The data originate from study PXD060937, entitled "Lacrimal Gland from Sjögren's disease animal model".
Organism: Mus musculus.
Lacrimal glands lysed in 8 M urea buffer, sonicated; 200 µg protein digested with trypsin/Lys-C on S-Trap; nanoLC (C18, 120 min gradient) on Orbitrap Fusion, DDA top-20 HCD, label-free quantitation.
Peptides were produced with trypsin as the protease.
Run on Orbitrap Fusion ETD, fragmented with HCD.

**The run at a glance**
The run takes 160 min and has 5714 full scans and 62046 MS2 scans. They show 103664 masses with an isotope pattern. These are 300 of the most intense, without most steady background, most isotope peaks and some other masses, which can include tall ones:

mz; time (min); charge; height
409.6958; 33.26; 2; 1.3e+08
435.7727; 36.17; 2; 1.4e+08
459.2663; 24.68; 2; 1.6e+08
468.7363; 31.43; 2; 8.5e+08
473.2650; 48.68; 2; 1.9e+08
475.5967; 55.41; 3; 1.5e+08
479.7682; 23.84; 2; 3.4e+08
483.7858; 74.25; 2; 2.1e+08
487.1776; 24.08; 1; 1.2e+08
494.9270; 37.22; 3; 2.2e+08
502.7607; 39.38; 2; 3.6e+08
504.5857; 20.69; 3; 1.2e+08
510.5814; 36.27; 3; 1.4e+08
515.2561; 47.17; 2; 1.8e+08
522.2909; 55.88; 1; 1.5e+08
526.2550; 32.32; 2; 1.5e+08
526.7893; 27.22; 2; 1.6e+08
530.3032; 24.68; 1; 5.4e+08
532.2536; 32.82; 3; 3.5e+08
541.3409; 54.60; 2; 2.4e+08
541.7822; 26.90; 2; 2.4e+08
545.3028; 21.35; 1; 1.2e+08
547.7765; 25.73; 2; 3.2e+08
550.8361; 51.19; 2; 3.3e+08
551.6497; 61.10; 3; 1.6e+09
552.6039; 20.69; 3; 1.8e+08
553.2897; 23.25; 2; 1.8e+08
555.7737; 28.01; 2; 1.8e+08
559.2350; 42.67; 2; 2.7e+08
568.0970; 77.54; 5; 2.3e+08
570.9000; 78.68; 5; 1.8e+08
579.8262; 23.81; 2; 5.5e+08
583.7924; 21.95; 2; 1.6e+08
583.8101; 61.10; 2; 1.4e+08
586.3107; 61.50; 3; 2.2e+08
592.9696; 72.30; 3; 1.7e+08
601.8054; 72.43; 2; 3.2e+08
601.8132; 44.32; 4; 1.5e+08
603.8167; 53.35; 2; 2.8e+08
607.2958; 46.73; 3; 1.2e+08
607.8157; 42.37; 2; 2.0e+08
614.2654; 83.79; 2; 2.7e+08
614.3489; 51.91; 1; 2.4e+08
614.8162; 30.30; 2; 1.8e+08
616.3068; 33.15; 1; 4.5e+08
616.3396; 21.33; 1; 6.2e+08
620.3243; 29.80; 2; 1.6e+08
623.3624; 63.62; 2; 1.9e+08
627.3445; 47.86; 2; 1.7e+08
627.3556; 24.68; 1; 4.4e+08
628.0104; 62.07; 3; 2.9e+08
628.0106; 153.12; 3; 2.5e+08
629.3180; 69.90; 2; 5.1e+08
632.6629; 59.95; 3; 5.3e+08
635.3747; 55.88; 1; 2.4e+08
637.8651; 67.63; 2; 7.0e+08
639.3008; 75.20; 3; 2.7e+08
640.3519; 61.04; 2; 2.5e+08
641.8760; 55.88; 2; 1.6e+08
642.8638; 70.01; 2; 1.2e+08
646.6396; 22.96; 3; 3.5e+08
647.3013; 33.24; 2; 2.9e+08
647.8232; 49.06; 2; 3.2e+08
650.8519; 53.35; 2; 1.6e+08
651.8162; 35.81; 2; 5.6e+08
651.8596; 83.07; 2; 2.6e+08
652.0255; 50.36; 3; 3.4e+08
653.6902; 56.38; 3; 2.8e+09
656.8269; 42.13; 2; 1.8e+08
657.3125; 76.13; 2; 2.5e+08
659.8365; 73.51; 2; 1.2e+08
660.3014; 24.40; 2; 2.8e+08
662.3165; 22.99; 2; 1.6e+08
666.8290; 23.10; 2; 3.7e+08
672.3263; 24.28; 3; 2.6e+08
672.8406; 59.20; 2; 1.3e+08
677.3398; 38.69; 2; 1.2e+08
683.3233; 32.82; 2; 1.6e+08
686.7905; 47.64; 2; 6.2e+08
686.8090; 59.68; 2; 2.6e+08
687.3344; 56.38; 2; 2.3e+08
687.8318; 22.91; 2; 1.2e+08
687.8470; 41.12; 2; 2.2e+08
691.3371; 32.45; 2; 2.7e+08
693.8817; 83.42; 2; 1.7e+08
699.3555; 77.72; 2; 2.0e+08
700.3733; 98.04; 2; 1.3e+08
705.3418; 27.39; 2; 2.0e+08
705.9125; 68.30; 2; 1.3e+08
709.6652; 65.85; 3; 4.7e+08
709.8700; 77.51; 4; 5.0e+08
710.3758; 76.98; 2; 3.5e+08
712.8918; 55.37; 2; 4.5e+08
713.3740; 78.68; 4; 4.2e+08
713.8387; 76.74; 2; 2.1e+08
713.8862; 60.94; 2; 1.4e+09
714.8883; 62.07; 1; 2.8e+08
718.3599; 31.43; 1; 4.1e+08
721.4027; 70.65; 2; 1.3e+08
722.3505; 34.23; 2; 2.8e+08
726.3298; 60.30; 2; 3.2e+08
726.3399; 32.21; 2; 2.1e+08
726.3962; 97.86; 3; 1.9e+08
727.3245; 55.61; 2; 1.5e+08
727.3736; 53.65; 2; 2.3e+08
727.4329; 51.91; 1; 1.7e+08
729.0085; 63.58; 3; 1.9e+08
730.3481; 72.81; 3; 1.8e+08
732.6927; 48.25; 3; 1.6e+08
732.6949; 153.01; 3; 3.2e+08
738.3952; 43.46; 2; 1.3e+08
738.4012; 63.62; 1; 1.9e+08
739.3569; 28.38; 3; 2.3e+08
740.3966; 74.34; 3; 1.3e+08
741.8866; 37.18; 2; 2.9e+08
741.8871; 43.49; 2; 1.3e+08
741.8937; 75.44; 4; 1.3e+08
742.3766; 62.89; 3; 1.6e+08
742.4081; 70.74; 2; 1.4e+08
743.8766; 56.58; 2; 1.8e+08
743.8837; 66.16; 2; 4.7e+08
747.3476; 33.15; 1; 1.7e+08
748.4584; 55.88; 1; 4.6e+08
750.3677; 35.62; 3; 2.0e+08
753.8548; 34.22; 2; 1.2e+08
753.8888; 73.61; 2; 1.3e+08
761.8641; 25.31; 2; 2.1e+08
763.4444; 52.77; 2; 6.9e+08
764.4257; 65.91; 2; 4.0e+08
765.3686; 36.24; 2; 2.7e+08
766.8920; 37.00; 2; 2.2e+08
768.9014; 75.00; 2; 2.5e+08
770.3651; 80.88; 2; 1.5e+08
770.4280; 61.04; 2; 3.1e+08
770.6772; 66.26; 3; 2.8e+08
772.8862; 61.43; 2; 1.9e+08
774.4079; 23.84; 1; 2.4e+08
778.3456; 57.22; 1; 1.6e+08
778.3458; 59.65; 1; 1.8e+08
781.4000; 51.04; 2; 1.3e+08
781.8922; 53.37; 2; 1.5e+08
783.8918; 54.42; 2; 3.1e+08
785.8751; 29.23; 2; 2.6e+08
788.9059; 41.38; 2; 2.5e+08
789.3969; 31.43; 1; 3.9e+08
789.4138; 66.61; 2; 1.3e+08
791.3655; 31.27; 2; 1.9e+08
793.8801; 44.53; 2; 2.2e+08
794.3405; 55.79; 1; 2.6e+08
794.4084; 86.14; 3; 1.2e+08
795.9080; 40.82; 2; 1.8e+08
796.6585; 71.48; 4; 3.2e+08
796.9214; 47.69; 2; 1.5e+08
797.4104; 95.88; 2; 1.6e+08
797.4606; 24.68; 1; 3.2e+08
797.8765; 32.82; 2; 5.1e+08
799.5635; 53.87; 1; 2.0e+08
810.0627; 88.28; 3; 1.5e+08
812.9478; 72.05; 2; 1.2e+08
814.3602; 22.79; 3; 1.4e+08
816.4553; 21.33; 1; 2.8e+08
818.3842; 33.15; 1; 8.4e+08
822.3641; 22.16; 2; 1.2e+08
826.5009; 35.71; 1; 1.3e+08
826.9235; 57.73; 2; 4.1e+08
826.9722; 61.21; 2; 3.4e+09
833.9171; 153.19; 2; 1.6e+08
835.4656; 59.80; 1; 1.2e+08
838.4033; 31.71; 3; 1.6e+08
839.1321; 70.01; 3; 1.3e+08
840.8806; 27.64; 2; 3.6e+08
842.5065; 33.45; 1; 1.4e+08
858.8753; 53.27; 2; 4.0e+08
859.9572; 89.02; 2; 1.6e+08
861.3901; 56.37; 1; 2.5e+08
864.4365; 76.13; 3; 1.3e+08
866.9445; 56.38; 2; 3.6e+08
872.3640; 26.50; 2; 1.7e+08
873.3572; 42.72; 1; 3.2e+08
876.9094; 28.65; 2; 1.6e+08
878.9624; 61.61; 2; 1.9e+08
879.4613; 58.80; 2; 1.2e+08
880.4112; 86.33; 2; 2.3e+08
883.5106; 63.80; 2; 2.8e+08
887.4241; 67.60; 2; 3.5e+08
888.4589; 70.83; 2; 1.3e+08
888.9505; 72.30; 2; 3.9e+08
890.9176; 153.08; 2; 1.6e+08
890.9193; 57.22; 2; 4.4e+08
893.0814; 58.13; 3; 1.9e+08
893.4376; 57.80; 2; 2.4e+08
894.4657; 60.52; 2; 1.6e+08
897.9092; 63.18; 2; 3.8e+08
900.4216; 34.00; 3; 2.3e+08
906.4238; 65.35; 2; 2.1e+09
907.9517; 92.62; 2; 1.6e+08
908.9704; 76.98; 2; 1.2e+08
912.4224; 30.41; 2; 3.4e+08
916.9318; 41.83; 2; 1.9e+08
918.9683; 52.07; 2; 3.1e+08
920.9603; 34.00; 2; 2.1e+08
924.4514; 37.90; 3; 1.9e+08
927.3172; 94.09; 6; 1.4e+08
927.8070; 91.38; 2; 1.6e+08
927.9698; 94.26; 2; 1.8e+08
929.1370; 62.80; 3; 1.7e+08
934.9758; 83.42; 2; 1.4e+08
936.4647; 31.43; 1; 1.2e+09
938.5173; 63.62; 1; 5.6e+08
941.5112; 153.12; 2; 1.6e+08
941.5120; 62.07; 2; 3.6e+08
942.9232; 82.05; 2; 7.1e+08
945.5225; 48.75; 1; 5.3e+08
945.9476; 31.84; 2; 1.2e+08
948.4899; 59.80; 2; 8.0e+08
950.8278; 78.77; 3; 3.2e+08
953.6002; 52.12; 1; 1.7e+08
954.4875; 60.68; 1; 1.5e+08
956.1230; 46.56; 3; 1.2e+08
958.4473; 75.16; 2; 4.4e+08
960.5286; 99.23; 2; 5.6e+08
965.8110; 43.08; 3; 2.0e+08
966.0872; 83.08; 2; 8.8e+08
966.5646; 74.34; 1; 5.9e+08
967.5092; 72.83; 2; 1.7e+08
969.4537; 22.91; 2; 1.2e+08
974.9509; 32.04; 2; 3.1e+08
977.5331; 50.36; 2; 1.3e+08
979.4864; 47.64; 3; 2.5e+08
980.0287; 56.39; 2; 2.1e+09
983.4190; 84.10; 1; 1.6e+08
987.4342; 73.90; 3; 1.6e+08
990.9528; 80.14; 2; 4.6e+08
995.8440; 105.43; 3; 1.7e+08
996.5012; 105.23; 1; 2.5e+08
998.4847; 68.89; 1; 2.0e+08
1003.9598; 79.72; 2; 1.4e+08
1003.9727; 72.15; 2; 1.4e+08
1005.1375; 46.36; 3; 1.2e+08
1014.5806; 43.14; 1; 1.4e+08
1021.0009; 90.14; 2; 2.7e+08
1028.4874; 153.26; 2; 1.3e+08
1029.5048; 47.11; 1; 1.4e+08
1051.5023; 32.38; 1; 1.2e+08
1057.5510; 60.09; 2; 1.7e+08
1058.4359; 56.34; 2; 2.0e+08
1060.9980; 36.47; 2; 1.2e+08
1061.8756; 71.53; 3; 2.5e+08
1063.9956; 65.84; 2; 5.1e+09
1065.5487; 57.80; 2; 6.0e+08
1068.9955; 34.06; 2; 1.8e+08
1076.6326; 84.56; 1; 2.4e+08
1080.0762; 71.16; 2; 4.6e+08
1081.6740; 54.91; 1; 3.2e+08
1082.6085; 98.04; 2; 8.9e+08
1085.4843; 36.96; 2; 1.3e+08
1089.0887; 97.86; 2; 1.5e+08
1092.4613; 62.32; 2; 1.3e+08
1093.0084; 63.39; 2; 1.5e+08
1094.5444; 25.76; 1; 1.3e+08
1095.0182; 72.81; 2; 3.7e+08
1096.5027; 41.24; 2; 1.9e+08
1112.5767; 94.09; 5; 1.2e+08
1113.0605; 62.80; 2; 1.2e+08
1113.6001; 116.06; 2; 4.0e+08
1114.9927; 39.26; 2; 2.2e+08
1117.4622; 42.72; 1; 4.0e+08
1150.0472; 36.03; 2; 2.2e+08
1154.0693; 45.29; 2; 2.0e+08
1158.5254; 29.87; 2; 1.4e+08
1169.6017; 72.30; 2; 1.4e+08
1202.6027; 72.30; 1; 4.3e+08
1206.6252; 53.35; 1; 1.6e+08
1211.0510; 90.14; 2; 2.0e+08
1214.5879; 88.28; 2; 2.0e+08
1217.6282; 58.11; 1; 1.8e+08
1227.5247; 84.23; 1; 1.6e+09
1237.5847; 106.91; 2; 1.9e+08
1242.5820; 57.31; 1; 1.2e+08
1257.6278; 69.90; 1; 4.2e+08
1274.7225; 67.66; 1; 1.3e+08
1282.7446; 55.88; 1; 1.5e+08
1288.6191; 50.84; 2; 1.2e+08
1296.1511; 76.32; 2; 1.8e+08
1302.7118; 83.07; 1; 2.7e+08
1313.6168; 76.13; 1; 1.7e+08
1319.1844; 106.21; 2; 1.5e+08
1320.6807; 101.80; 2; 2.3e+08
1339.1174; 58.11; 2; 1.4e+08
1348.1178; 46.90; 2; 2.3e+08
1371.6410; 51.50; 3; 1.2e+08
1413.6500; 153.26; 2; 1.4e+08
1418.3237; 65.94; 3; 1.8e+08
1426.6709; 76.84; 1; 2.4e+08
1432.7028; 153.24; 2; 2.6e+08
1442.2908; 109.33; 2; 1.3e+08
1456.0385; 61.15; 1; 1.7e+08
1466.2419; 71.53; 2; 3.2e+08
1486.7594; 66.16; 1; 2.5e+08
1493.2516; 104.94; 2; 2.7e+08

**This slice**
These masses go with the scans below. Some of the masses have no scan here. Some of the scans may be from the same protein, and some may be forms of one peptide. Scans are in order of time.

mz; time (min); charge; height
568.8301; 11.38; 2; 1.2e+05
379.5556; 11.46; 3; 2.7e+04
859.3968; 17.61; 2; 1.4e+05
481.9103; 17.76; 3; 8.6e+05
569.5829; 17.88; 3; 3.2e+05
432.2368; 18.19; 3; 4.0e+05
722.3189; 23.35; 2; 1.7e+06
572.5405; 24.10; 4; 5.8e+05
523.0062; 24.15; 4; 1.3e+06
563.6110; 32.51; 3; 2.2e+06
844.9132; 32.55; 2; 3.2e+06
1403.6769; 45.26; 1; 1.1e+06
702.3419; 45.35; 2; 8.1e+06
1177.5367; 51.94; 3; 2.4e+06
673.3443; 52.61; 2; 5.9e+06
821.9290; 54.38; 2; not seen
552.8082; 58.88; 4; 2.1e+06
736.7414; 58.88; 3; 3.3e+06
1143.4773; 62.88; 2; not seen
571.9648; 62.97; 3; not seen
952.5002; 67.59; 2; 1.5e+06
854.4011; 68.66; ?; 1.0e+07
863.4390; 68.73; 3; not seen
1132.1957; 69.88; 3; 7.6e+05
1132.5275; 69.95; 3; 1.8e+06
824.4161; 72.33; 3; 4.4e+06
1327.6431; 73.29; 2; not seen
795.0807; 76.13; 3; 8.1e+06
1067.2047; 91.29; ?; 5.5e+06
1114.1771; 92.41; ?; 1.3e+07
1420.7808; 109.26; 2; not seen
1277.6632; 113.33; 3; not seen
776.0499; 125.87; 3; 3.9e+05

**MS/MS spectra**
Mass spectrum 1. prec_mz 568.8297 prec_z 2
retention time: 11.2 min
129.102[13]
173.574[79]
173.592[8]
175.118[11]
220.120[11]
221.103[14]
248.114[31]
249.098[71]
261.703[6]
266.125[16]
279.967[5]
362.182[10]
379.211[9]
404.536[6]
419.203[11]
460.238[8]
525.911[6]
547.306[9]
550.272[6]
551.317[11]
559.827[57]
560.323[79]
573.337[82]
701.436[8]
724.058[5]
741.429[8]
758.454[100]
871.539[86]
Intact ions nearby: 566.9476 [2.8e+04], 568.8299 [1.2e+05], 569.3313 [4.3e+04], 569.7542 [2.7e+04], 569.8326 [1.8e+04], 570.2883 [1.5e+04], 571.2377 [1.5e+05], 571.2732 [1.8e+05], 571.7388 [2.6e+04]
Rank 1: QHIGKPSTIR
Certainty: high
Source protein: Large ribosomal subunit protein uL2 (Rpl8, P62918)
Assigned peaks:
m/z 758.454: y7
m/z 871.539: y8
m/z 573.337: y5
m/z 560.323: precursor-NH3^2+
m/z 249.098: b2-NH3
m/z 559.827: precursor-H2O^2+
m/z 248.114: b2-H2O
m/z 266.125: b2
m/z 419.203: b4-NH3
m/z 175.118: y1
m/z 362.182: b3-NH3
m/z 379.211: b3
m/z 547.306: b5-NH3
m/z 701.436: y6
m/z 741.429: y7-NH3

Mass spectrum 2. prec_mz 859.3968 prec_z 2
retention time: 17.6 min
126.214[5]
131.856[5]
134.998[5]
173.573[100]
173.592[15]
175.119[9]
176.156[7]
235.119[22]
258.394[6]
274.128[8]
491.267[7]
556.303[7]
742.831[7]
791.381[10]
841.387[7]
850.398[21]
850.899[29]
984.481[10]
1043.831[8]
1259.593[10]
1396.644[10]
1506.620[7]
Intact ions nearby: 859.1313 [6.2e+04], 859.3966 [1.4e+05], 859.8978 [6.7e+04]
Rank 1: HPSHSTSPSGPGDEVAR
Certainty: fairly high
Source protein: Arfaptin-2 (Arfip2, Q8K221)
Assigned peaks:
m/z 850.899: precursor-H2O^2+ isotope
m/z 235.119: b2
m/z 850.398: precursor-H2O^2+
m/z 1259.593: y13
m/z 984.481: y10
m/z 1396.644: y14
m/z 175.119: y1

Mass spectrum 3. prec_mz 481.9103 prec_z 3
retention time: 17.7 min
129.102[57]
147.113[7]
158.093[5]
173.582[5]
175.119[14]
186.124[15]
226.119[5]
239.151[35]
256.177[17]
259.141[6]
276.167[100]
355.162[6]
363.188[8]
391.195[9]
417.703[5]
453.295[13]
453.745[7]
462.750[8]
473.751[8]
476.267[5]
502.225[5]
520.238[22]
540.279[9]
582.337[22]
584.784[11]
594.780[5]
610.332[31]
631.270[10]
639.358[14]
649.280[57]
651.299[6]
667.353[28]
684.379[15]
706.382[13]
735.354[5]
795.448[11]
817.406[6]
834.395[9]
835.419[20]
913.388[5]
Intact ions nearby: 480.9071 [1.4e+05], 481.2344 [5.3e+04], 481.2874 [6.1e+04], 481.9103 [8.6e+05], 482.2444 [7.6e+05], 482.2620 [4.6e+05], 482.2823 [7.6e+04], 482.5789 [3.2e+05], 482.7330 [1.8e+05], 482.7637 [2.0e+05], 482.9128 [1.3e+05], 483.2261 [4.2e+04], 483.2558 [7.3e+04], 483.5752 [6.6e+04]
Rank 1: VRPGAEGKEEDTR
Certainty: high
Source protein: Protein OS-9 (Os9, Q8K2C7)
Assigned peaks:
m/z 276.167: y2
m/z 649.280: y5
m/z 239.151: b2-NH3
m/z 610.332: b6
m/z 667.353: b7
m/z 520.238: y4
m/z 582.337: a6
m/z 256.177: b2
m/z 186.124: int. GK
m/z 639.358: a7
m/z 175.119: y1
m/z 584.784: b11^2+
m/z 795.448: b8
m/z 631.270: y5-H2O
m/z 391.195: y3
m/z 834.395: y7
m/z 540.279: int. PGAEGK
m/z 462.750: b9^2+
m/z 453.745: b9-H2O^2+
m/z 259.141: y2-NH3
m/z 355.162: int. PGAE
m/z 417.703: y7^2+
m/z 594.780: y11^2+
m/z 502.225: y4-H2O
m/z 158.093: y1-NH3
m/z 226.119: int. PGA

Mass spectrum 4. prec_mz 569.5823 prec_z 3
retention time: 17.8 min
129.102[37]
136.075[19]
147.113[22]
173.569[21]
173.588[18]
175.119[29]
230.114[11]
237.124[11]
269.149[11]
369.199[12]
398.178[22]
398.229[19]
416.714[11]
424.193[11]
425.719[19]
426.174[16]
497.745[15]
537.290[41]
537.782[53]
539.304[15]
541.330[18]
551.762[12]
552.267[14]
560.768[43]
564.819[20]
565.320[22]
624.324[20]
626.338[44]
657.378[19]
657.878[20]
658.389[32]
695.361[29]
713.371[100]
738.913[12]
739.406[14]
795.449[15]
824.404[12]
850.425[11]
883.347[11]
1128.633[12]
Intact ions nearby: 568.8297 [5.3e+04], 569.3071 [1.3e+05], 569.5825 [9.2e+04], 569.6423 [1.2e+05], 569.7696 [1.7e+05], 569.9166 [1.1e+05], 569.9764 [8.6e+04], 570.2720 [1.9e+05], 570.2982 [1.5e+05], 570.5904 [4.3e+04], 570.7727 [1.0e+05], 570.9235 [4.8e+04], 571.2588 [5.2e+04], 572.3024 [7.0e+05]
Rank 1: SEHSSPEEEASPHQR
Certainty: fairly high
Source protein: Protein phosphatase 1 regulatory subunit 1B (Ppp1r1b, Q60829)
Assigned peaks:
m/z 537.290: y4
m/z 175.119: y1
m/z 695.361: y6
m/z 624.324: y5
m/z 824.404: y7
m/z 883.347: b8
m/z 269.149: y4^2+

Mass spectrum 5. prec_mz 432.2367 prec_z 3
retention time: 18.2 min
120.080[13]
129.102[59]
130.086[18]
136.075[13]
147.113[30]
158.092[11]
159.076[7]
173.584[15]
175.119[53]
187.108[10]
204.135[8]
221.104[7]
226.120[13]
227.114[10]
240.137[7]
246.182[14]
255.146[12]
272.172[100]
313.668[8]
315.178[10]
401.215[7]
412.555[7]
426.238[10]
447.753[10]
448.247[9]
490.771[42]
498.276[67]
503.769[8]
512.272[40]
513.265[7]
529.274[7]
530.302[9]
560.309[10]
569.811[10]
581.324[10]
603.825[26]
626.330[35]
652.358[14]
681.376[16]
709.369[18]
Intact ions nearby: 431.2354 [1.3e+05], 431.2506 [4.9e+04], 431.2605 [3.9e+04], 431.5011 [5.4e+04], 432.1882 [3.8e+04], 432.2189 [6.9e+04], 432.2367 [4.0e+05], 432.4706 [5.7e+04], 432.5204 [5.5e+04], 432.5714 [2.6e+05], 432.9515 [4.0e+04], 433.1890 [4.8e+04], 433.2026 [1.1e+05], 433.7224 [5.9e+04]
Rank 1: ASRPTRPQEPR
Certainty: high
Source protein: La-related protein 1 (Larp1, Q6ZQ58)
Assigned peaks:
m/z 272.172: y2
m/z 175.119: y1
m/z 490.771: y8^2+
m/z 512.272: b9^2+
m/z 626.330: y5
m/z 603.825: y10-NH3^2+
m/z 709.369: int. PTRPQE
m/z 652.358: b6-NH3
m/z 226.120: int. PQ
m/z 255.146: y2-NH3
m/z 158.092: b3^2+
m/z 560.309: y9-NH3^2+
m/z 447.753: b8^2+
m/z 315.178: b3
m/z 426.238: precursor-H2O^3+
m/z 313.668: y5^2+
m/z 529.274: y4
m/z 159.076: b2
m/z 401.215: y3

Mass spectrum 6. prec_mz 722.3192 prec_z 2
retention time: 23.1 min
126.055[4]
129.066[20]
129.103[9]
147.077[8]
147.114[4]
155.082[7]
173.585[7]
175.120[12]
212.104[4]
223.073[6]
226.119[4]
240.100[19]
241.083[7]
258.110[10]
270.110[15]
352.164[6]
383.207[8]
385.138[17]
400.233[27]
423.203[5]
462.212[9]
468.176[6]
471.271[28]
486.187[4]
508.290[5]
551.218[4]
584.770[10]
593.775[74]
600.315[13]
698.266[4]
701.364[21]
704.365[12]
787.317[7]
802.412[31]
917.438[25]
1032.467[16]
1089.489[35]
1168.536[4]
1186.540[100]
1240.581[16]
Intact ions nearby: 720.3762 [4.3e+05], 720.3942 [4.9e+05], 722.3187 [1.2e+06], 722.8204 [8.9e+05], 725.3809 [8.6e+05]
Rank 1: EQPGDDTTEAPQR
Certainty: high
Source protein: Protein OS-9 (Os9, Q8K2C7)
Assigned peaks:
m/z 1186.540: y11
m/z 593.775: y11^2+
m/z 1089.489: y10
m/z 802.412: y7
m/z 471.271: y4
m/z 400.233: y3
m/z 917.438: y8
m/z 701.364: y6
m/z 240.100: b2-H2O
m/z 385.138: int. PGDD
m/z 1032.467: y9
m/z 270.110: int. PGD
m/z 600.315: y5
m/z 175.120: y1
m/z 584.770: y11-H2O^2+
m/z 258.110: b2
m/z 383.207: y3-NH3
m/z 241.083: b2-NH3
m/z 155.082: int. PG
m/z 1168.536: y11-H2O
m/z 226.119: int. QP
m/z 486.187: int. PGDDT

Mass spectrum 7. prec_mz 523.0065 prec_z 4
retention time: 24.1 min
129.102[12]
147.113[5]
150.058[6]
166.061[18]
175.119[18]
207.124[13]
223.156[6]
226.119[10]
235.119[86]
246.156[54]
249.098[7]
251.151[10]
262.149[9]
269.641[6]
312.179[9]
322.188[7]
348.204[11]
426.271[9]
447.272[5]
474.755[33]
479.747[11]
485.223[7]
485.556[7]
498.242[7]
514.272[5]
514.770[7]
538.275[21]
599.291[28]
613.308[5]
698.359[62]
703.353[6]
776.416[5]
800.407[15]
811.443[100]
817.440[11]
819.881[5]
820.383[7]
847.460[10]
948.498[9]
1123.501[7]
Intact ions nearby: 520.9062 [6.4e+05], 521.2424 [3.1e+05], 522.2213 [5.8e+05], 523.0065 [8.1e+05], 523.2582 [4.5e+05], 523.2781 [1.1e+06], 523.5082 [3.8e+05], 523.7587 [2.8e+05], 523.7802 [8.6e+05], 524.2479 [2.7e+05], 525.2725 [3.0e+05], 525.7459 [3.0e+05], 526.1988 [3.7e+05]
Rank 1: PQKPPPSPHPTEEEPEHR
Certainty: fairly high
Source protein: Protein OS-9 (Os9, Q8K2C7)
Assigned peaks:
m/z 811.443: b8-H2O
m/z 474.755: b9-H2O^2+
m/z 538.275: y4
m/z 175.119: y1
m/z 226.119: b2
m/z 312.179: y2
m/z 948.498: b9-H2O
m/z 1123.501: y9
m/z 820.383: y14^2+ isotope
m/z 269.641: y4^2+
m/z 613.308: int. PPPSPH
m/z 819.881: y14^2+

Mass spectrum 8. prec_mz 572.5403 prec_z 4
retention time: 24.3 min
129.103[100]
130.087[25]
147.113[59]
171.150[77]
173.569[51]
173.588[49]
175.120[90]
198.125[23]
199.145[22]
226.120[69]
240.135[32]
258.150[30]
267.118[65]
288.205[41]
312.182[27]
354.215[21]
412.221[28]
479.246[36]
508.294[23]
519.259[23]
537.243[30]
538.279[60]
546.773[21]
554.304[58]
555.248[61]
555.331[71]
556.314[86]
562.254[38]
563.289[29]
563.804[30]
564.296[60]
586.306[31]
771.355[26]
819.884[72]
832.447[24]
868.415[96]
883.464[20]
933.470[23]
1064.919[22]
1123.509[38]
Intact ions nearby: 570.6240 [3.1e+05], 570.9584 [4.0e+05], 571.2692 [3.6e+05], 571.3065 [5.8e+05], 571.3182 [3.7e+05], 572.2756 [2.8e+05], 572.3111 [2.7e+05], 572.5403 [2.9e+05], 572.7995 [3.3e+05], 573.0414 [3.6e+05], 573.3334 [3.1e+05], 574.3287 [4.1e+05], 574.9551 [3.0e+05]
Relative to scan 7, this peptide measures about 198.14 Da heavier. Shared peaks include scan 7's y1, y2, y4, y9 and y14^2+.
Rank 1: VVPQKPPPSPHPTEEEPEHR
Certainty: fairly high
Source protein: Protein OS-9 (Os9, Q8K2C7)
Assigned peaks:
m/z 868.415: y15^2+
m/z 175.120: y1
m/z 171.150: a2
m/z 819.884: y14^2+
m/z 538.279: y4
m/z 1123.509: y9
m/z 562.254: y9^2+
m/z 312.182: y2
m/z 771.355: y13^2+
m/z 199.145: b2
m/z 354.215: int. PQK

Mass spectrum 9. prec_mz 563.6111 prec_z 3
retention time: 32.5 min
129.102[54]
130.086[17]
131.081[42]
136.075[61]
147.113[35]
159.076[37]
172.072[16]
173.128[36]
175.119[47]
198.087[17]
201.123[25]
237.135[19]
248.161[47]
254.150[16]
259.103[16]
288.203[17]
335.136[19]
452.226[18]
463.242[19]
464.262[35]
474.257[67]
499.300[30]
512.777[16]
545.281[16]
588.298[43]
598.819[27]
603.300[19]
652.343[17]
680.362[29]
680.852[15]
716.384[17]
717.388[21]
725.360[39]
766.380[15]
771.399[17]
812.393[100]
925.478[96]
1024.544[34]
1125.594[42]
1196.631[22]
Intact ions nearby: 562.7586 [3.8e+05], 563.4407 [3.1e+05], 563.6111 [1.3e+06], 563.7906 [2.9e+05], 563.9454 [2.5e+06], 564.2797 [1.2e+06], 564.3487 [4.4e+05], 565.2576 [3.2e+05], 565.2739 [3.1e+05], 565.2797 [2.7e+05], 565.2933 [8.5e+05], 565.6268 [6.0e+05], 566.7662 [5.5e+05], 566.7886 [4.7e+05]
Rank 1: ASGNYATVISHNPETK
Certainty: high
Source protein: Large ribosomal subunit protein uL2 (Rpl8, P62918)
Assigned peaks:
m/z 812.393: y7
m/z 925.478: y8
m/z 474.257: y4
m/z 136.075: imm Y
m/z 129.102: y1-H2O
m/z 248.161: y2
m/z 588.298: y5
m/z 131.081: a2
m/z 1125.594: y10
m/z 725.360: y6
m/z 159.076: b2
m/z 173.128: int. TV-CO
m/z 147.113: y1
m/z 1024.544: y9
m/z 598.819: y11^2+
m/z 201.123: int. TV
m/z 1196.631: y11
m/z 335.136: int. GNY
m/z 463.242: y8^2+
m/z 452.226: int. ISHN
m/z 198.087: b3-H2O
m/z 130.086: y1-NH3
m/z 259.103: int. SGN
m/z 172.072: int. GN
m/z 512.777: y9^2+

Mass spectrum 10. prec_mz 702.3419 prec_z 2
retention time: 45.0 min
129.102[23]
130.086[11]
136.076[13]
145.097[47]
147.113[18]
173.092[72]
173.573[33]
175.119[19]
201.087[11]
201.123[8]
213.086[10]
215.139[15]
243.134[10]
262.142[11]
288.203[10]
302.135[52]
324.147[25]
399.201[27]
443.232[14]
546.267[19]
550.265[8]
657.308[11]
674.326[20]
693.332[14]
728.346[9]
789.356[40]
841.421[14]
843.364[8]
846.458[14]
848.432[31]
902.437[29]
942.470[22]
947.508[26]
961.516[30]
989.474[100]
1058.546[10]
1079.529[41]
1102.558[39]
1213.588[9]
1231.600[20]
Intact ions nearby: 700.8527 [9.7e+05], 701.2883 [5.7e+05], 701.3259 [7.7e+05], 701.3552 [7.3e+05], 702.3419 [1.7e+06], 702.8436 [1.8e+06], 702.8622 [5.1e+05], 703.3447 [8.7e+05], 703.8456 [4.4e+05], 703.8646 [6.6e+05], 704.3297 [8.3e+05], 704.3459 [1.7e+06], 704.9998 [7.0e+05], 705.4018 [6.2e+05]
Rank 1: TAELSLDQFHDK
Certainty: high
Source protein: Calnexin (Canx, P35564)
Assigned peaks:
m/z 989.474: y8
m/z 173.092: b2
m/z 302.135: b3
m/z 145.097: a2
m/z 789.356: y6
m/z 1102.558: y9
m/z 902.437: y7
m/z 399.201: y3
m/z 129.102: y1-H2O
m/z 674.326: y5
m/z 1231.600: y10
m/z 546.267: y4
m/z 147.113: y1
m/z 215.139: int. EL-CO
m/z 693.332: precursor-H2O^2+
m/z 201.087: int. AE
m/z 657.308: y5-NH3
m/z 130.086: y1-NH3
m/z 262.142: y2
m/z 243.134: int. EL
m/z 1213.588: y10-H2O
m/z 201.123: int. LS

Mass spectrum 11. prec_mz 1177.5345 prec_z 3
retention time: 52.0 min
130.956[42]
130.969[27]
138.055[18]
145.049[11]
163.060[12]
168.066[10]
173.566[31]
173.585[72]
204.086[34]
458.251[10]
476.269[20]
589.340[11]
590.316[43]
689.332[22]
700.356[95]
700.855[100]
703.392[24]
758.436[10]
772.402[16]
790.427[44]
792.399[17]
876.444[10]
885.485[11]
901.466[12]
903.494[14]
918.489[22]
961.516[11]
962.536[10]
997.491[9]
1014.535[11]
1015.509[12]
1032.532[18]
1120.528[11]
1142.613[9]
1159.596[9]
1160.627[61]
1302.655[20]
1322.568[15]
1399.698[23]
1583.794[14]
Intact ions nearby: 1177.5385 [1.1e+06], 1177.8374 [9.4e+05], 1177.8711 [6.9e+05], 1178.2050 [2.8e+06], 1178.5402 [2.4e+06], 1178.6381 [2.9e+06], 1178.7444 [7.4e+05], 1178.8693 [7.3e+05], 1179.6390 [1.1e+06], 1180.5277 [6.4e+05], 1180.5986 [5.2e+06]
Rank 1: EEAQAGEQDLNHEAAADPAPSPPNDFQNNVQVK
Certainty: low
Source protein: Protein OS-9 (Os9, Q8K2C7), if the peptide is right
Assigned peaks:
m/z 700.855: y12^2+ isotope
m/z 700.356: y12^2+
m/z 1399.698: y12
m/z 1302.655: y11
m/z 792.399: y14^2+
m/z 1322.568: b12
m/z 1583.794: y14
m/z 876.444: y16^2+

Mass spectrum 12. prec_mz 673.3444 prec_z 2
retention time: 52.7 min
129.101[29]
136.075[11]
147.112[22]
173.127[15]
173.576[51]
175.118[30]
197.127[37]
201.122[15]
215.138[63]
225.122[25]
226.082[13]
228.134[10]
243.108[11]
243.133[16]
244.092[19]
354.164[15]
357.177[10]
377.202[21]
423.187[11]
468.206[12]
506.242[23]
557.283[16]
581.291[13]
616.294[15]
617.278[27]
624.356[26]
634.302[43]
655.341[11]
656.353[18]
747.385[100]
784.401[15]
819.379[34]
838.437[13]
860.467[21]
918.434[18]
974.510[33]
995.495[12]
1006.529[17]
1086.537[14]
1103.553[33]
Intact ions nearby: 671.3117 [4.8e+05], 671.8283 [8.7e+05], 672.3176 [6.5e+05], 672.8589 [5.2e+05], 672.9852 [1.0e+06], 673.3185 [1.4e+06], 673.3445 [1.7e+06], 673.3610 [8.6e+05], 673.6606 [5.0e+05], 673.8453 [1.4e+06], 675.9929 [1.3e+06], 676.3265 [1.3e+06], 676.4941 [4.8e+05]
Rank 1: ELENIIQETEK
Certainty: high
Source protein: Protein OS-9 (Os9, Q8K2C7)
Assigned peaks:
m/z 747.385: y6
m/z 215.138: a2
m/z 634.302: y5
m/z 974.510: y8
m/z 1103.553: y9
m/z 129.101: y1-H2O
m/z 617.278: y5-NH3
m/z 225.122: b2-H2O
m/z 506.242: y4
m/z 147.112: y1
m/z 860.467: y7
m/z 377.202: y3
m/z 244.092: int. EN
m/z 243.133: b2
m/z 616.294: y5-H2O
m/z 354.164: b3-H2O
m/z 581.291: b5-H2O
m/z 226.082: int. EN-H2O
m/z 468.206: b4-H2O
m/z 228.134: int. NI
m/z 357.177: int. LEN

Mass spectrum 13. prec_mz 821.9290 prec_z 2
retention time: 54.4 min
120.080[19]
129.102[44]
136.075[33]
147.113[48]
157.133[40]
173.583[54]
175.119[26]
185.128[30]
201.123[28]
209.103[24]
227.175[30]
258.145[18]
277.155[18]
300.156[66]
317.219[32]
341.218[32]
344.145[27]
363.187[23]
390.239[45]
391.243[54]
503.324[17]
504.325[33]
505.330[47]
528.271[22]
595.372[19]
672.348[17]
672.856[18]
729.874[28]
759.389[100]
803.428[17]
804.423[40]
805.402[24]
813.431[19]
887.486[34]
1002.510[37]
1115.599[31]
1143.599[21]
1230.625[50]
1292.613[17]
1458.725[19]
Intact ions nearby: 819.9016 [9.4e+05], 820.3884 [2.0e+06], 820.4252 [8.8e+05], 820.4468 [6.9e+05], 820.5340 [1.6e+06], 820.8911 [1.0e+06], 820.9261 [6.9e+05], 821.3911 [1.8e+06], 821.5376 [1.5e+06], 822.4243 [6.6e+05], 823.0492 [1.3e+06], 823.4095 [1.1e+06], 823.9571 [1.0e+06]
Rank 1: ALDIDLDKPLADSEK
Certainty: high
Source protein: AP-3 complex subunit delta-1 (Ap3d1, O54774)
Assigned peaks:
m/z 759.389: y7
m/z 300.156: b3
m/z 1230.625: y11
m/z 147.113: y1
m/z 129.102: y1-H2O
m/z 157.133: a2
m/z 1002.510: y9
m/z 887.486: y8
m/z 1115.599: y10
m/z 185.128: b2
m/z 729.874: y13^2+
m/z 344.145: int. DID
m/z 363.187: y3
m/z 528.271: b5
m/z 813.431: precursor-NH3^2+
m/z 1458.725: y13
m/z 672.856: y12^2+ isotope
m/z 258.145: y2-H2O
m/z 672.348: y12^2+

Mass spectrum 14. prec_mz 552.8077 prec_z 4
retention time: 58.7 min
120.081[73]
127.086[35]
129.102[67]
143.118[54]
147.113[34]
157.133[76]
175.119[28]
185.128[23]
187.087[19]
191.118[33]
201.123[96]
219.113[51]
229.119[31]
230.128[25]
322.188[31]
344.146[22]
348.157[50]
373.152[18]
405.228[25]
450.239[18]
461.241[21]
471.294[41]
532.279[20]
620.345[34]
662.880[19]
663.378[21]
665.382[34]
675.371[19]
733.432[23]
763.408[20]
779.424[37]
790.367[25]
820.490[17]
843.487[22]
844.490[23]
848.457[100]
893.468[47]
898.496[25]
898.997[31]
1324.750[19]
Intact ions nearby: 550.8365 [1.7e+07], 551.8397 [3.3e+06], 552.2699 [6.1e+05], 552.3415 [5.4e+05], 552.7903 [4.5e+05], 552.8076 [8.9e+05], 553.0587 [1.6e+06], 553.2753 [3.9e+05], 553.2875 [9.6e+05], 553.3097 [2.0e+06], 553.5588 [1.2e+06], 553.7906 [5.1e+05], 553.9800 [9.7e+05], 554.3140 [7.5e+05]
Relative to scan 13, this peptide measures about 565.36 Da heavier. The peaks in common include scan 13's b2 and y1. Moved by the same mass: that scan's y7 to 1324.750 (y12 here).
Rank 1: ALDIDLDKPLADSEKLPVQK
Certainty: fairly high
Source protein: AP-3 complex subunit delta-1 (Ap3d1, O54774)
Assigned peaks:
m/z 157.133: a2
m/z 129.102: y1-H2O
m/z 471.294: y4
m/z 147.113: y1
m/z 898.997: y16^2+ isotope
m/z 898.496: y16^2+
m/z 185.128: b2
m/z 663.378: y12^2+ isotope
m/z 662.880: y12^2+
m/z 675.371: y18^3+
m/z 1324.750: y12
Probable second peptide in the scan: AWDIAVATMK/2 at m/z 553.29, with b3 373.152, y4 450.239, y6 620.345, y7 733.432, y8 848.457

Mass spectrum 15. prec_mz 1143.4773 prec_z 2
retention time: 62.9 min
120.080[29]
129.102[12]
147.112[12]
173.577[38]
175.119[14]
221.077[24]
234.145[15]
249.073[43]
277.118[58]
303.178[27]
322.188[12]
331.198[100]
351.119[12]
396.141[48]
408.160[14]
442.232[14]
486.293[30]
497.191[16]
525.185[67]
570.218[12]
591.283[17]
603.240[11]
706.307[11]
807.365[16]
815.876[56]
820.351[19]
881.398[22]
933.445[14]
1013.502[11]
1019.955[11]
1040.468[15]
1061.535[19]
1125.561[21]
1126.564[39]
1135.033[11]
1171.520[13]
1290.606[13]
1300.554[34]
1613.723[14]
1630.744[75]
Rank 1: C[Methylthio]VFEMPNENDKLNDMEPSK
Certainty: high
Source protein: Vesicle-associated membrane protein-associated protein A (Vapa, Q9WV55)
Assigned peaks:
m/z 331.198: y3
m/z 1630.744: y14
m/z 525.185: b4
m/z 277.118: int. FE
m/z 815.876: y14^2+
m/z 396.141: b3
m/z 249.073: b2
m/z 120.080: imm F
m/z 221.077: a2
m/z 881.398: y15^2+
m/z 1061.535: y9
m/z 820.351: y7
m/z 591.283: y5
m/z 497.191: a4
m/z 807.365: y14-NH3^2+
m/z 234.145: y2
m/z 442.232: y4-H2O
m/z 933.445: y8
m/z 1613.723: y14-NH3
m/z 408.160: int. FEM
m/z 1290.606: y11
m/z 570.218: int. PNEND
m/z 147.112: y1
m/z 129.102: y1-H2O
m/z 706.307: y6

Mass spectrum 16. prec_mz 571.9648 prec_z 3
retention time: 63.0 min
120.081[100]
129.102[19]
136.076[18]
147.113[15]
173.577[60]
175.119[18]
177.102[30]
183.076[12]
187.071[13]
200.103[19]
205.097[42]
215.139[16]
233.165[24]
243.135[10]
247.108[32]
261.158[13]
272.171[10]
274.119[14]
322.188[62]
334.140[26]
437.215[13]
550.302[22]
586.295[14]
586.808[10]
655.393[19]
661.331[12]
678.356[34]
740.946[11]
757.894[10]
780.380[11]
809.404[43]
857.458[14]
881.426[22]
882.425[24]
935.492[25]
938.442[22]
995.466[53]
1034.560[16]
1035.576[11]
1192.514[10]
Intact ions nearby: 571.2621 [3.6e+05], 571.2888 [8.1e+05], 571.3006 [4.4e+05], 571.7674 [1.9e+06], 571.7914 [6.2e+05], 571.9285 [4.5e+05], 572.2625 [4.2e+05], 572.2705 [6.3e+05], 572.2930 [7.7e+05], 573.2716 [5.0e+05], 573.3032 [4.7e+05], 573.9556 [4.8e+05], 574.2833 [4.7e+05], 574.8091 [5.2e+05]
Rank 1: AQLETHVSQLMESLK
Certainty: fairly high
Source protein: Golgin subfamily A member 2 (Golga2, Q921M4)
Assigned peaks:
m/z 935.492: y8
m/z 200.103: b2
m/z 129.102: y1-H2O
m/z 1034.560: y9
m/z 147.113: y1
m/z 183.076: b2-NH3
m/z 757.894: y13^2+
Probable second peptide in the scan: FGEMQLDFR/2 at m/z 571.77, with y1 175.119, b2 205.097, y2 322.188, b3 334.140, y3 437.215, y4 550.302, y5 678.356, y6 809.404, y7 938.442, y8 995.466

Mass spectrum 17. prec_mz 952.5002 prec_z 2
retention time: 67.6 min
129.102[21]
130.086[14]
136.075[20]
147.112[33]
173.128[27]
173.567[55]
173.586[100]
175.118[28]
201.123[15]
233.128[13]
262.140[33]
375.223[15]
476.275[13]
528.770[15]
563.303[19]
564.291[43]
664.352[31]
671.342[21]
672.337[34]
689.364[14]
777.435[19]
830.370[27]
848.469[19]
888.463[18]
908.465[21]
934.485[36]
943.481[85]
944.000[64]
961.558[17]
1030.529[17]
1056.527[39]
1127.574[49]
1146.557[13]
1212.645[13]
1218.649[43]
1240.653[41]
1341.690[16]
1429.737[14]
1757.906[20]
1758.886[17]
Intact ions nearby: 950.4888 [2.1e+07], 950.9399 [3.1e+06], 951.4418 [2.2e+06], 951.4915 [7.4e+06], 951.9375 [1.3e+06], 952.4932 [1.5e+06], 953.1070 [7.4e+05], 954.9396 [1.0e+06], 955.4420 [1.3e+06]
Rank 1: ESEREQAILALTSTLDK
Certainty: high
Source protein: Protein OS-9 (Os9, Q8K2C7)
Assigned peaks:
m/z 943.481: precursor-H2O^2+
m/z 944.000: precursor-NH3^2+
m/z 1127.574: b10
m/z 564.291: b10^2+
m/z 1240.653: b11
m/z 1056.527: b9
m/z 147.112: y1
m/z 262.140: y2
m/z 664.352: y6
m/z 830.370: b7
m/z 129.102: y1-H2O
m/z 671.342: b12^2+
m/z 1757.906: b16
m/z 563.303: y5
m/z 848.469: y8
m/z 777.435: y7
m/z 961.558: y9
m/z 1341.690: b12
m/z 528.770: b9^2+
m/z 375.223: y3
m/z 130.086: y1-NH3
m/z 476.275: y4

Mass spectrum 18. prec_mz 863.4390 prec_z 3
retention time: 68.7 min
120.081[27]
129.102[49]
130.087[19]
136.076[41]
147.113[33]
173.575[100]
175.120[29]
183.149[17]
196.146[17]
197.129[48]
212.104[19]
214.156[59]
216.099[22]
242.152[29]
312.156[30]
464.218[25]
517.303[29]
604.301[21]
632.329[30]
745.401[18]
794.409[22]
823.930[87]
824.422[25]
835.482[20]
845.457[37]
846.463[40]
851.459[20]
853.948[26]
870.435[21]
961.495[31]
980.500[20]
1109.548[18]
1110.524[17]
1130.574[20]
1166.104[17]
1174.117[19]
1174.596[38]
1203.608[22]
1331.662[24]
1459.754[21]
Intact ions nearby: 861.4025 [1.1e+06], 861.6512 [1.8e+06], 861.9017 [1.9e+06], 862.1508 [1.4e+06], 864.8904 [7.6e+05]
Rank 1: QLSSTIEELKQQNQDTLDQLEK
Certainty: high
Source protein: Golgin subfamily A member 2 (Golga2, Q921M4)
Assigned peaks:
m/z 214.156: a2
m/z 129.102: y1-H2O
m/z 846.463: y7
m/z 147.113: y1
m/z 961.495: y8
m/z 312.156: b3-NH3
m/z 632.329: y5
m/z 242.152: b2
m/z 517.303: y4
m/z 1331.662: y11
m/z 1203.608: y10
m/z 794.409: y13^2+
m/z 870.435: b8-H2O
m/z 1130.574: y19^2+
m/z 130.087: y1-NH3

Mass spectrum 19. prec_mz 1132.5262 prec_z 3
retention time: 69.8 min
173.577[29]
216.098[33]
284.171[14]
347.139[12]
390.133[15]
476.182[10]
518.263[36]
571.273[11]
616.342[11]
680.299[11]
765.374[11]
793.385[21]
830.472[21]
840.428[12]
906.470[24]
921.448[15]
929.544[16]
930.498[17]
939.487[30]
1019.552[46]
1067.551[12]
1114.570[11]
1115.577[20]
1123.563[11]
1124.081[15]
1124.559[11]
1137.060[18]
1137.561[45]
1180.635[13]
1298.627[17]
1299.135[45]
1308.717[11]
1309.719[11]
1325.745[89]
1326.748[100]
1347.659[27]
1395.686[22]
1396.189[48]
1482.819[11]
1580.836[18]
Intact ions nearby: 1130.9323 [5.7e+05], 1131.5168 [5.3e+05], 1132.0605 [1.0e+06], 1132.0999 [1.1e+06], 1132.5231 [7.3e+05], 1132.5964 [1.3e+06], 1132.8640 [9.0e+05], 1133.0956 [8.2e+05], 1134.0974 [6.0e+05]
Rank 1: SQMEEPPPPEPPAGPSEAEEQLQGEVEQLHK isolated at M+1
Certainty: medium
Other contenders: SQMEEPPPPEPPAGPSEAEEQ[Deamidated]LQGEVEQLHK (very low)
Either deamidation, or the instrument picked a heavier isotope.
Source protein: Golgin subfamily A member 2 (Golga2, Q921M4)
Assigned peaks, taking the likeliest candidate:
m/z 1396.189: y26^2+ isotope
m/z 1299.135: y24^2+ isotope
m/z 1137.561: y21^2+ isotope
m/z 216.098: b2
m/z 939.487: y8
m/z 1395.686: y26^2+
m/z 1137.060: y21^2+
m/z 1298.627: y24^2+
m/z 284.171: y2
m/z 1180.635: y10
m/z 1067.551: y9
m/z 347.139: b3
m/z 476.182: b4

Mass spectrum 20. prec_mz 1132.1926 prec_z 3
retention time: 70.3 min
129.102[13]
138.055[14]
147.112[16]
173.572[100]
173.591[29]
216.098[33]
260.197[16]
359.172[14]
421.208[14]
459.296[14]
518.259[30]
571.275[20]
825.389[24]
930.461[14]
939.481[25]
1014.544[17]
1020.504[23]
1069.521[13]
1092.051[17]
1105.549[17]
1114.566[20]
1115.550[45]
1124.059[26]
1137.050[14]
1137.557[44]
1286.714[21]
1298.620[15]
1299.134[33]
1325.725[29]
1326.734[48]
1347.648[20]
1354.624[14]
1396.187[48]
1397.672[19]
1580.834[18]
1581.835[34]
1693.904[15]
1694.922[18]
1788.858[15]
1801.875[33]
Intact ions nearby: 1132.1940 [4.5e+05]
Rank 1: SQMEEPPPPEPPAGPSEAEEQLQGEVEQLHK
Certainty: low
Source protein: Golgin subfamily A member 2 (Golga2, Q921M4), if the peptide is right
Assigned peaks:
m/z 216.098: b2
m/z 939.481: y8
m/z 147.112: y1
m/z 1298.620: y24^2+
m/z 1137.050: y21^2+
m/z 129.102: y1-H2O

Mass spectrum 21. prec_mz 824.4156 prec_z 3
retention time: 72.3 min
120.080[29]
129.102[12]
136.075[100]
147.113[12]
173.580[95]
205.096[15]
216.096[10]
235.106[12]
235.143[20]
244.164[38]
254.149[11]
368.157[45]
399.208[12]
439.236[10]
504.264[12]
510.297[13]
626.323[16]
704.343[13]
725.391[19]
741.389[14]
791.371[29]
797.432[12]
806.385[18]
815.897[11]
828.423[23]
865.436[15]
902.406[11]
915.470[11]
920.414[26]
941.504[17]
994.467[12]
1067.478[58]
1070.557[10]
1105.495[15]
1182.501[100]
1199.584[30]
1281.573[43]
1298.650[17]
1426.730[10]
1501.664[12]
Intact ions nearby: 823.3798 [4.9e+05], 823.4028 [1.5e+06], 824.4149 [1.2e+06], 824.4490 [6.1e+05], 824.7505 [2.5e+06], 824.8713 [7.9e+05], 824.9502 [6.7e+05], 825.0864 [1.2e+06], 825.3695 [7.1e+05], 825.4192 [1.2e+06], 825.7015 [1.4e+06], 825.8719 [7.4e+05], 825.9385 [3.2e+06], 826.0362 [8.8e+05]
Rank 1: ASLENQTLSTQVEELSQTLHSR
Certainty: fairly high
Source protein: GRIP and coiled-coil domain-containing protein 2 (Gcc2, Q8CHG3)
Assigned peaks:
m/z 244.164: a3
m/z 1199.584: y10
m/z 828.423: y7
m/z 1298.650: y11
m/z 941.504: y8
m/z 741.389: y6
m/z 399.208: y3
m/z 254.149: b3-H2O
m/z 1070.557: y9
m/z 1426.730: y12
Probable second peptide in the scan: FGYVDFESAEDLEK/2 at m/z 824.87, with y1 147.113, b2 205.096, b3 368.157, y4 504.264, y7 791.371, y8 920.414, y9 1067.478, y10 1182.501, y11 1281.573

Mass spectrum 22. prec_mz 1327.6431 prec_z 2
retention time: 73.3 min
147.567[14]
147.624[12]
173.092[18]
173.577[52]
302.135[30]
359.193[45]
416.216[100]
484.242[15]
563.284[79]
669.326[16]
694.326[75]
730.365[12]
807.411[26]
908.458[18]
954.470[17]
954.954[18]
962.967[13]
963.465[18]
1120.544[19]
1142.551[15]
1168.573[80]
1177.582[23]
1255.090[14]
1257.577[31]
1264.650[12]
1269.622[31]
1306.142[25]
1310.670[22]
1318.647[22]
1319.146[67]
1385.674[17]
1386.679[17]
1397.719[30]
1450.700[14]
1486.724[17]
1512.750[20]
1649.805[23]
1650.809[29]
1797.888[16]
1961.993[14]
Compared with scan 10, this peptide measures about 1250.60 Da heavier. Recurring here: that scan's b2 and b3. Shifted by that mass: scan 10's y1 to 1397.719 (y12 here), y2 to 1512.750 (y13 here), y3 to 1649.805 (y14 here).
Rank 1: TAELSLDQFHDKTPYTIMFGPDK
Certainty: high
Source protein: Calnexin (Canx, P35564)
Assigned peaks:
m/z 416.216: y4
m/z 1168.573: y10
m/z 563.284: y5
m/z 694.326: y6
m/z 1319.146: precursor-NH3^2+
m/z 359.193: y3
m/z 1269.622: y11
m/z 1257.577: b11
m/z 1397.719: y12
m/z 302.135: b3
m/z 1650.809: y14 isotope
m/z 807.411: y7
m/z 1649.805: y14
m/z 1318.647: precursor-H2O^2+
m/z 1512.750: y13
m/z 1120.544: y19^2+
m/z 963.465: y16^2+ isotope
m/z 173.092: b2
m/z 908.458: y8
m/z 1486.724: b13
m/z 1386.679: b12 isotope
m/z 1385.674: b12
m/z 1142.551: b10
m/z 484.242: b5-H2O
m/z 962.967: y16^2+
m/z 730.365: b7

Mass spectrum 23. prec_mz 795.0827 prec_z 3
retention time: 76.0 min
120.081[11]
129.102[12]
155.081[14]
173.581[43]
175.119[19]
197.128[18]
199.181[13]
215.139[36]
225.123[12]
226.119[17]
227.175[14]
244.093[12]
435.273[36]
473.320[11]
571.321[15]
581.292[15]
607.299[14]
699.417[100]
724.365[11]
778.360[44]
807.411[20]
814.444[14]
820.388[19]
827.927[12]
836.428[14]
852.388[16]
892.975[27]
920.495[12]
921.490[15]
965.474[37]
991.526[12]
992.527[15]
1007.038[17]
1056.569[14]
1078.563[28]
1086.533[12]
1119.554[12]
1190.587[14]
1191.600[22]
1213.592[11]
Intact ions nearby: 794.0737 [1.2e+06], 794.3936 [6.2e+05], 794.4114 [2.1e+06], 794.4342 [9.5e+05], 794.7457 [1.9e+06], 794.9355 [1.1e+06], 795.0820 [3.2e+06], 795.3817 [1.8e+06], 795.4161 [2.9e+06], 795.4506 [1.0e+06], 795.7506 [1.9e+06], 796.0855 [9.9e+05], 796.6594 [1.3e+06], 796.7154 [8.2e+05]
Rank 1: ELENIIQETEKELDPEGLRK
Certainty: fairly high
Source protein: Protein OS-9 (Os9, Q8K2C7)
Assigned peaks:
m/z 699.417: y6
m/z 215.139: a2
m/z 892.975: y15^2+
m/z 581.292: b5-H2O
m/z 1056.569: y9
m/z 814.444: y7
m/z 836.428: y14^2+
m/z 129.102: y1-H2O
m/z 827.927: y14-NH3^2+
m/z 225.123: b2-H2O
m/z 473.320: y4

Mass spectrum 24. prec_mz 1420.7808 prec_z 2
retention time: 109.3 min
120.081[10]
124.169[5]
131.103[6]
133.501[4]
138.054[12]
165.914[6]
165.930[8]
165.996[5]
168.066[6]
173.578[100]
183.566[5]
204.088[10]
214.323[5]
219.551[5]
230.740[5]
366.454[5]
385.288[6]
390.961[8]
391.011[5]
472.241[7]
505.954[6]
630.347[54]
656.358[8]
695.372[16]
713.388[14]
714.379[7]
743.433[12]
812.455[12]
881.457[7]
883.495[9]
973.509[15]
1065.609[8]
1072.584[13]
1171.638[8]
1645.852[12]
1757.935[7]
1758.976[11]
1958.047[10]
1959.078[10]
Rank 1: TALLDAAGVASLLTTAEAVVTEIPKEEK
Certainty: fairly high
Source protein: 60 kDa heat shock protein, mitochondrial (Hspd1, P63038)
Assigned peaks:
m/z 630.347: y5
m/z 695.372: b8-H2O
m/z 973.509: y8
m/z 713.388: b8
m/z 1072.584: y9
m/z 812.455: b9
m/z 743.433: y6
m/z 1958.047: y18
m/z 883.495: b10
m/z 1065.609: b12-H2O
m/z 1171.638: y10
m/z 656.358: b7
m/z 1757.935: y16

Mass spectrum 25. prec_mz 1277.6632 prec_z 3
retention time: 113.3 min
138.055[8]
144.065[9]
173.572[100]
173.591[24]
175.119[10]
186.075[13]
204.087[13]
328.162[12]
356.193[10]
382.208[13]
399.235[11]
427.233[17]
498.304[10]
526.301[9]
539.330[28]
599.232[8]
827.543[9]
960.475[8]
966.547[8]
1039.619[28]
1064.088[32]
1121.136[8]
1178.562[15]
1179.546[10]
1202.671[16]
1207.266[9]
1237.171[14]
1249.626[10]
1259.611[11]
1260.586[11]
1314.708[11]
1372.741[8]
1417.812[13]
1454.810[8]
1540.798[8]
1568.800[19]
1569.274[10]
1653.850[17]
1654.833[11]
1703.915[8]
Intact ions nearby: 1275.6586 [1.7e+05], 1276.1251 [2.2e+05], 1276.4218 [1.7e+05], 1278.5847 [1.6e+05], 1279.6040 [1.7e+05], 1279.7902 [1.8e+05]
Rank 1: VAGAGAVGLGGDYDGVTMLPVGLEDVSKYPDLIAELLR
Certainty: fairly high
Source protein: Dipeptidase 1 (Dpep1, P31428)
Assigned peaks:
m/z 1064.088: y19^2+
m/z 1039.619: y9
m/z 427.233: b6
m/z 1202.671: y10
m/z 1417.812: y12
m/z 399.235: a6
m/z 1314.708: y24^2+
m/z 1260.586: b15
m/z 356.193: b5
m/z 175.119: y1
m/z 498.304: a7
m/z 526.301: b7
m/z 827.543: y7

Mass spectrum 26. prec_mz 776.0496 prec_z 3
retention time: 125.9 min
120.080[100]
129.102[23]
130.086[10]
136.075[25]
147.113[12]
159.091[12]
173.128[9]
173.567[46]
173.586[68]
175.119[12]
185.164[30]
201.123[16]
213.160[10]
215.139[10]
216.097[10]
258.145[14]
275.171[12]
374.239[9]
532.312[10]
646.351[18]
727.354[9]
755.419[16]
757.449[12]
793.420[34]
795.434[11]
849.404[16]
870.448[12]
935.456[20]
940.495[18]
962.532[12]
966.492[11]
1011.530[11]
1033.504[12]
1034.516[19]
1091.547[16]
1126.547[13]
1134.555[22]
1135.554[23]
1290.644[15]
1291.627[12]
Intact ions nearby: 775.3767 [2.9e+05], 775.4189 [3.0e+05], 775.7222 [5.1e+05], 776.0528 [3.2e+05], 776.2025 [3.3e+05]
Rank 1: VIFSGSLDFFSDAFFNSAVQK
Certainty: high
Source protein: Dolichyl-diphosphooligosaccharide--protein glycosyltransferase 48 kDa subunit (Ddost, O54734)
Assigned peaks:
m/z 120.080: imm F
m/z 793.420: y7
m/z 185.164: a2
m/z 129.102: y1-H2O
m/z 940.495: y8
m/z 646.351: y6
m/z 201.123: int. SL
m/z 258.145: y2-NH3
m/z 1126.547: y10
m/z 275.171: y2
m/z 147.113: y1
m/z 1011.530: y9
m/z 966.492: b9
m/z 532.312: y5
m/z 213.160: b2
m/z 130.086: y1-NH3
m/z 173.128: int. SL-CO
m/z 374.239: y3

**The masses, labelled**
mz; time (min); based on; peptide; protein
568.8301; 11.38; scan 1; QHIGKPSTIR; Rpl8
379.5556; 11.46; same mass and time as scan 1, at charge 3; QHIGKPSTIR; Rpl8
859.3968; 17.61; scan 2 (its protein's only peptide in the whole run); HPSHSTSPSGPGDEVAR; Arfip2 (rests on one peptide)
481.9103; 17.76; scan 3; VRPGAEGKEEDTR; Os9
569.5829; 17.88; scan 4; SEHSSPEEEASPHQR; Ppp1r1b
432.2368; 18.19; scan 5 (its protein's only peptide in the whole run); ASRPTRPQEPR; Larp1 (rests on one peptide)
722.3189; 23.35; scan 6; EQPGDDTTEAPQR; Os9
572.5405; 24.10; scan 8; VVPQKPPPSPHPTEEEPEHR; Os9
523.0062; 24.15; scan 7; PQKPPPSPHPTEEEPEHR; Os9
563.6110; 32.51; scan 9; ASGNYATVISHNPETK; Rpl8
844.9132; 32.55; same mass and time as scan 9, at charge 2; ASGNYATVISHNPETK; Rpl8
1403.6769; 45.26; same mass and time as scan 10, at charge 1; TAELSLDQFHDK; Canx
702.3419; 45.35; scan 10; TAELSLDQFHDK; Canx
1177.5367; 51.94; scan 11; EEAQAGEQDLNHEAAADPAPSPPNDFQNNVQVK (uncertain); Os9, if the peptide is right
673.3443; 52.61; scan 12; ELENIIQETEK; Os9
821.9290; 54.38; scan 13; ALDIDLDKPLADSEK; Ap3d1
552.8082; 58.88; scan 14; ALDIDLDKPLADSEKLPVQK; Ap3d1
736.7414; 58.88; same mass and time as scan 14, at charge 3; ALDIDLDKPLADSEKLPVQK; Ap3d1
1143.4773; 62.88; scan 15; C[Methylthio]VFEMPNENDKLNDMEPSK; Vapa
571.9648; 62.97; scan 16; AQLETHVSQLMESLK; Golga2
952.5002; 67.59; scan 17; ESEREQAILALTSTLDK; Os9
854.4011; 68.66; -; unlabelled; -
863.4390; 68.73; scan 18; QLSSTIEELKQQNQDTLDQLEK; Golga2
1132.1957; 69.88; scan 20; SQMEEPPPPEPPAGPSEAEEQLQGEVEQLHK (uncertain); Golga2, if the peptide is right
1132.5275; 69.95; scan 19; SQMEEPPPPEPPAGPSEAEEQLQGEVEQLHK isolated at M+1 (uncertain); Golga2
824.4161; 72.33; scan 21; ASLENQTLSTQVEELSQTLHSR; Gcc2
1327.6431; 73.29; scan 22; TAELSLDQFHDKTPYTIMFGPDK; Canx
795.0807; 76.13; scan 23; ELENIIQETEKELDPEGLRK; Os9
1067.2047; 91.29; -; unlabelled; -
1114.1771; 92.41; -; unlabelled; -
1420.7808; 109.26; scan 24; TALLDAAGVASLLTTAEAVVTEIPKEEK; Hspd1
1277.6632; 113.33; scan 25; VAGAGAVGLGGDYDGVTMLPVGLEDVSKYPDLIAELLR; Dpep1
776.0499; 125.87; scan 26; VIFSGSLDFFSDAFFNSAVQK; Ddost

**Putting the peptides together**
- Scans 1 and 9: 2 peptides of Large ribosomal subunit protein uL2 (Rpl8, P62918). These scans cover residues 129-144 and 217-226 of its 257 residues.
- Scans 3, 6, 7, 8, 12, 17 and 23: 7 peptides of Protein OS-9 (Os9, Q8K2C7). These scans cover residues 384-396, 468-504, 526-545 and 601-613 of its 672 residues. Scan 11 may belong here too.
- Scans 10 and 22: 2 peptides of Calnexin (Canx, P35564). These scans cover residues 172-194 of its 591 residues.
- Scans 13 and 14: 2 peptides of AP-3 complex subunit delta-1 (Ap3d1, O54774). These scans cover residues 797-816 of its 1199 residues.
- Scans 16, 18 and 19: 3 peptides of Golgin subfamily A member 2 (Golga2, Q921M4). These scans cover residues 175-196, 373-387 and 444-474 of its 999 residues. Scan 20 may belong here too.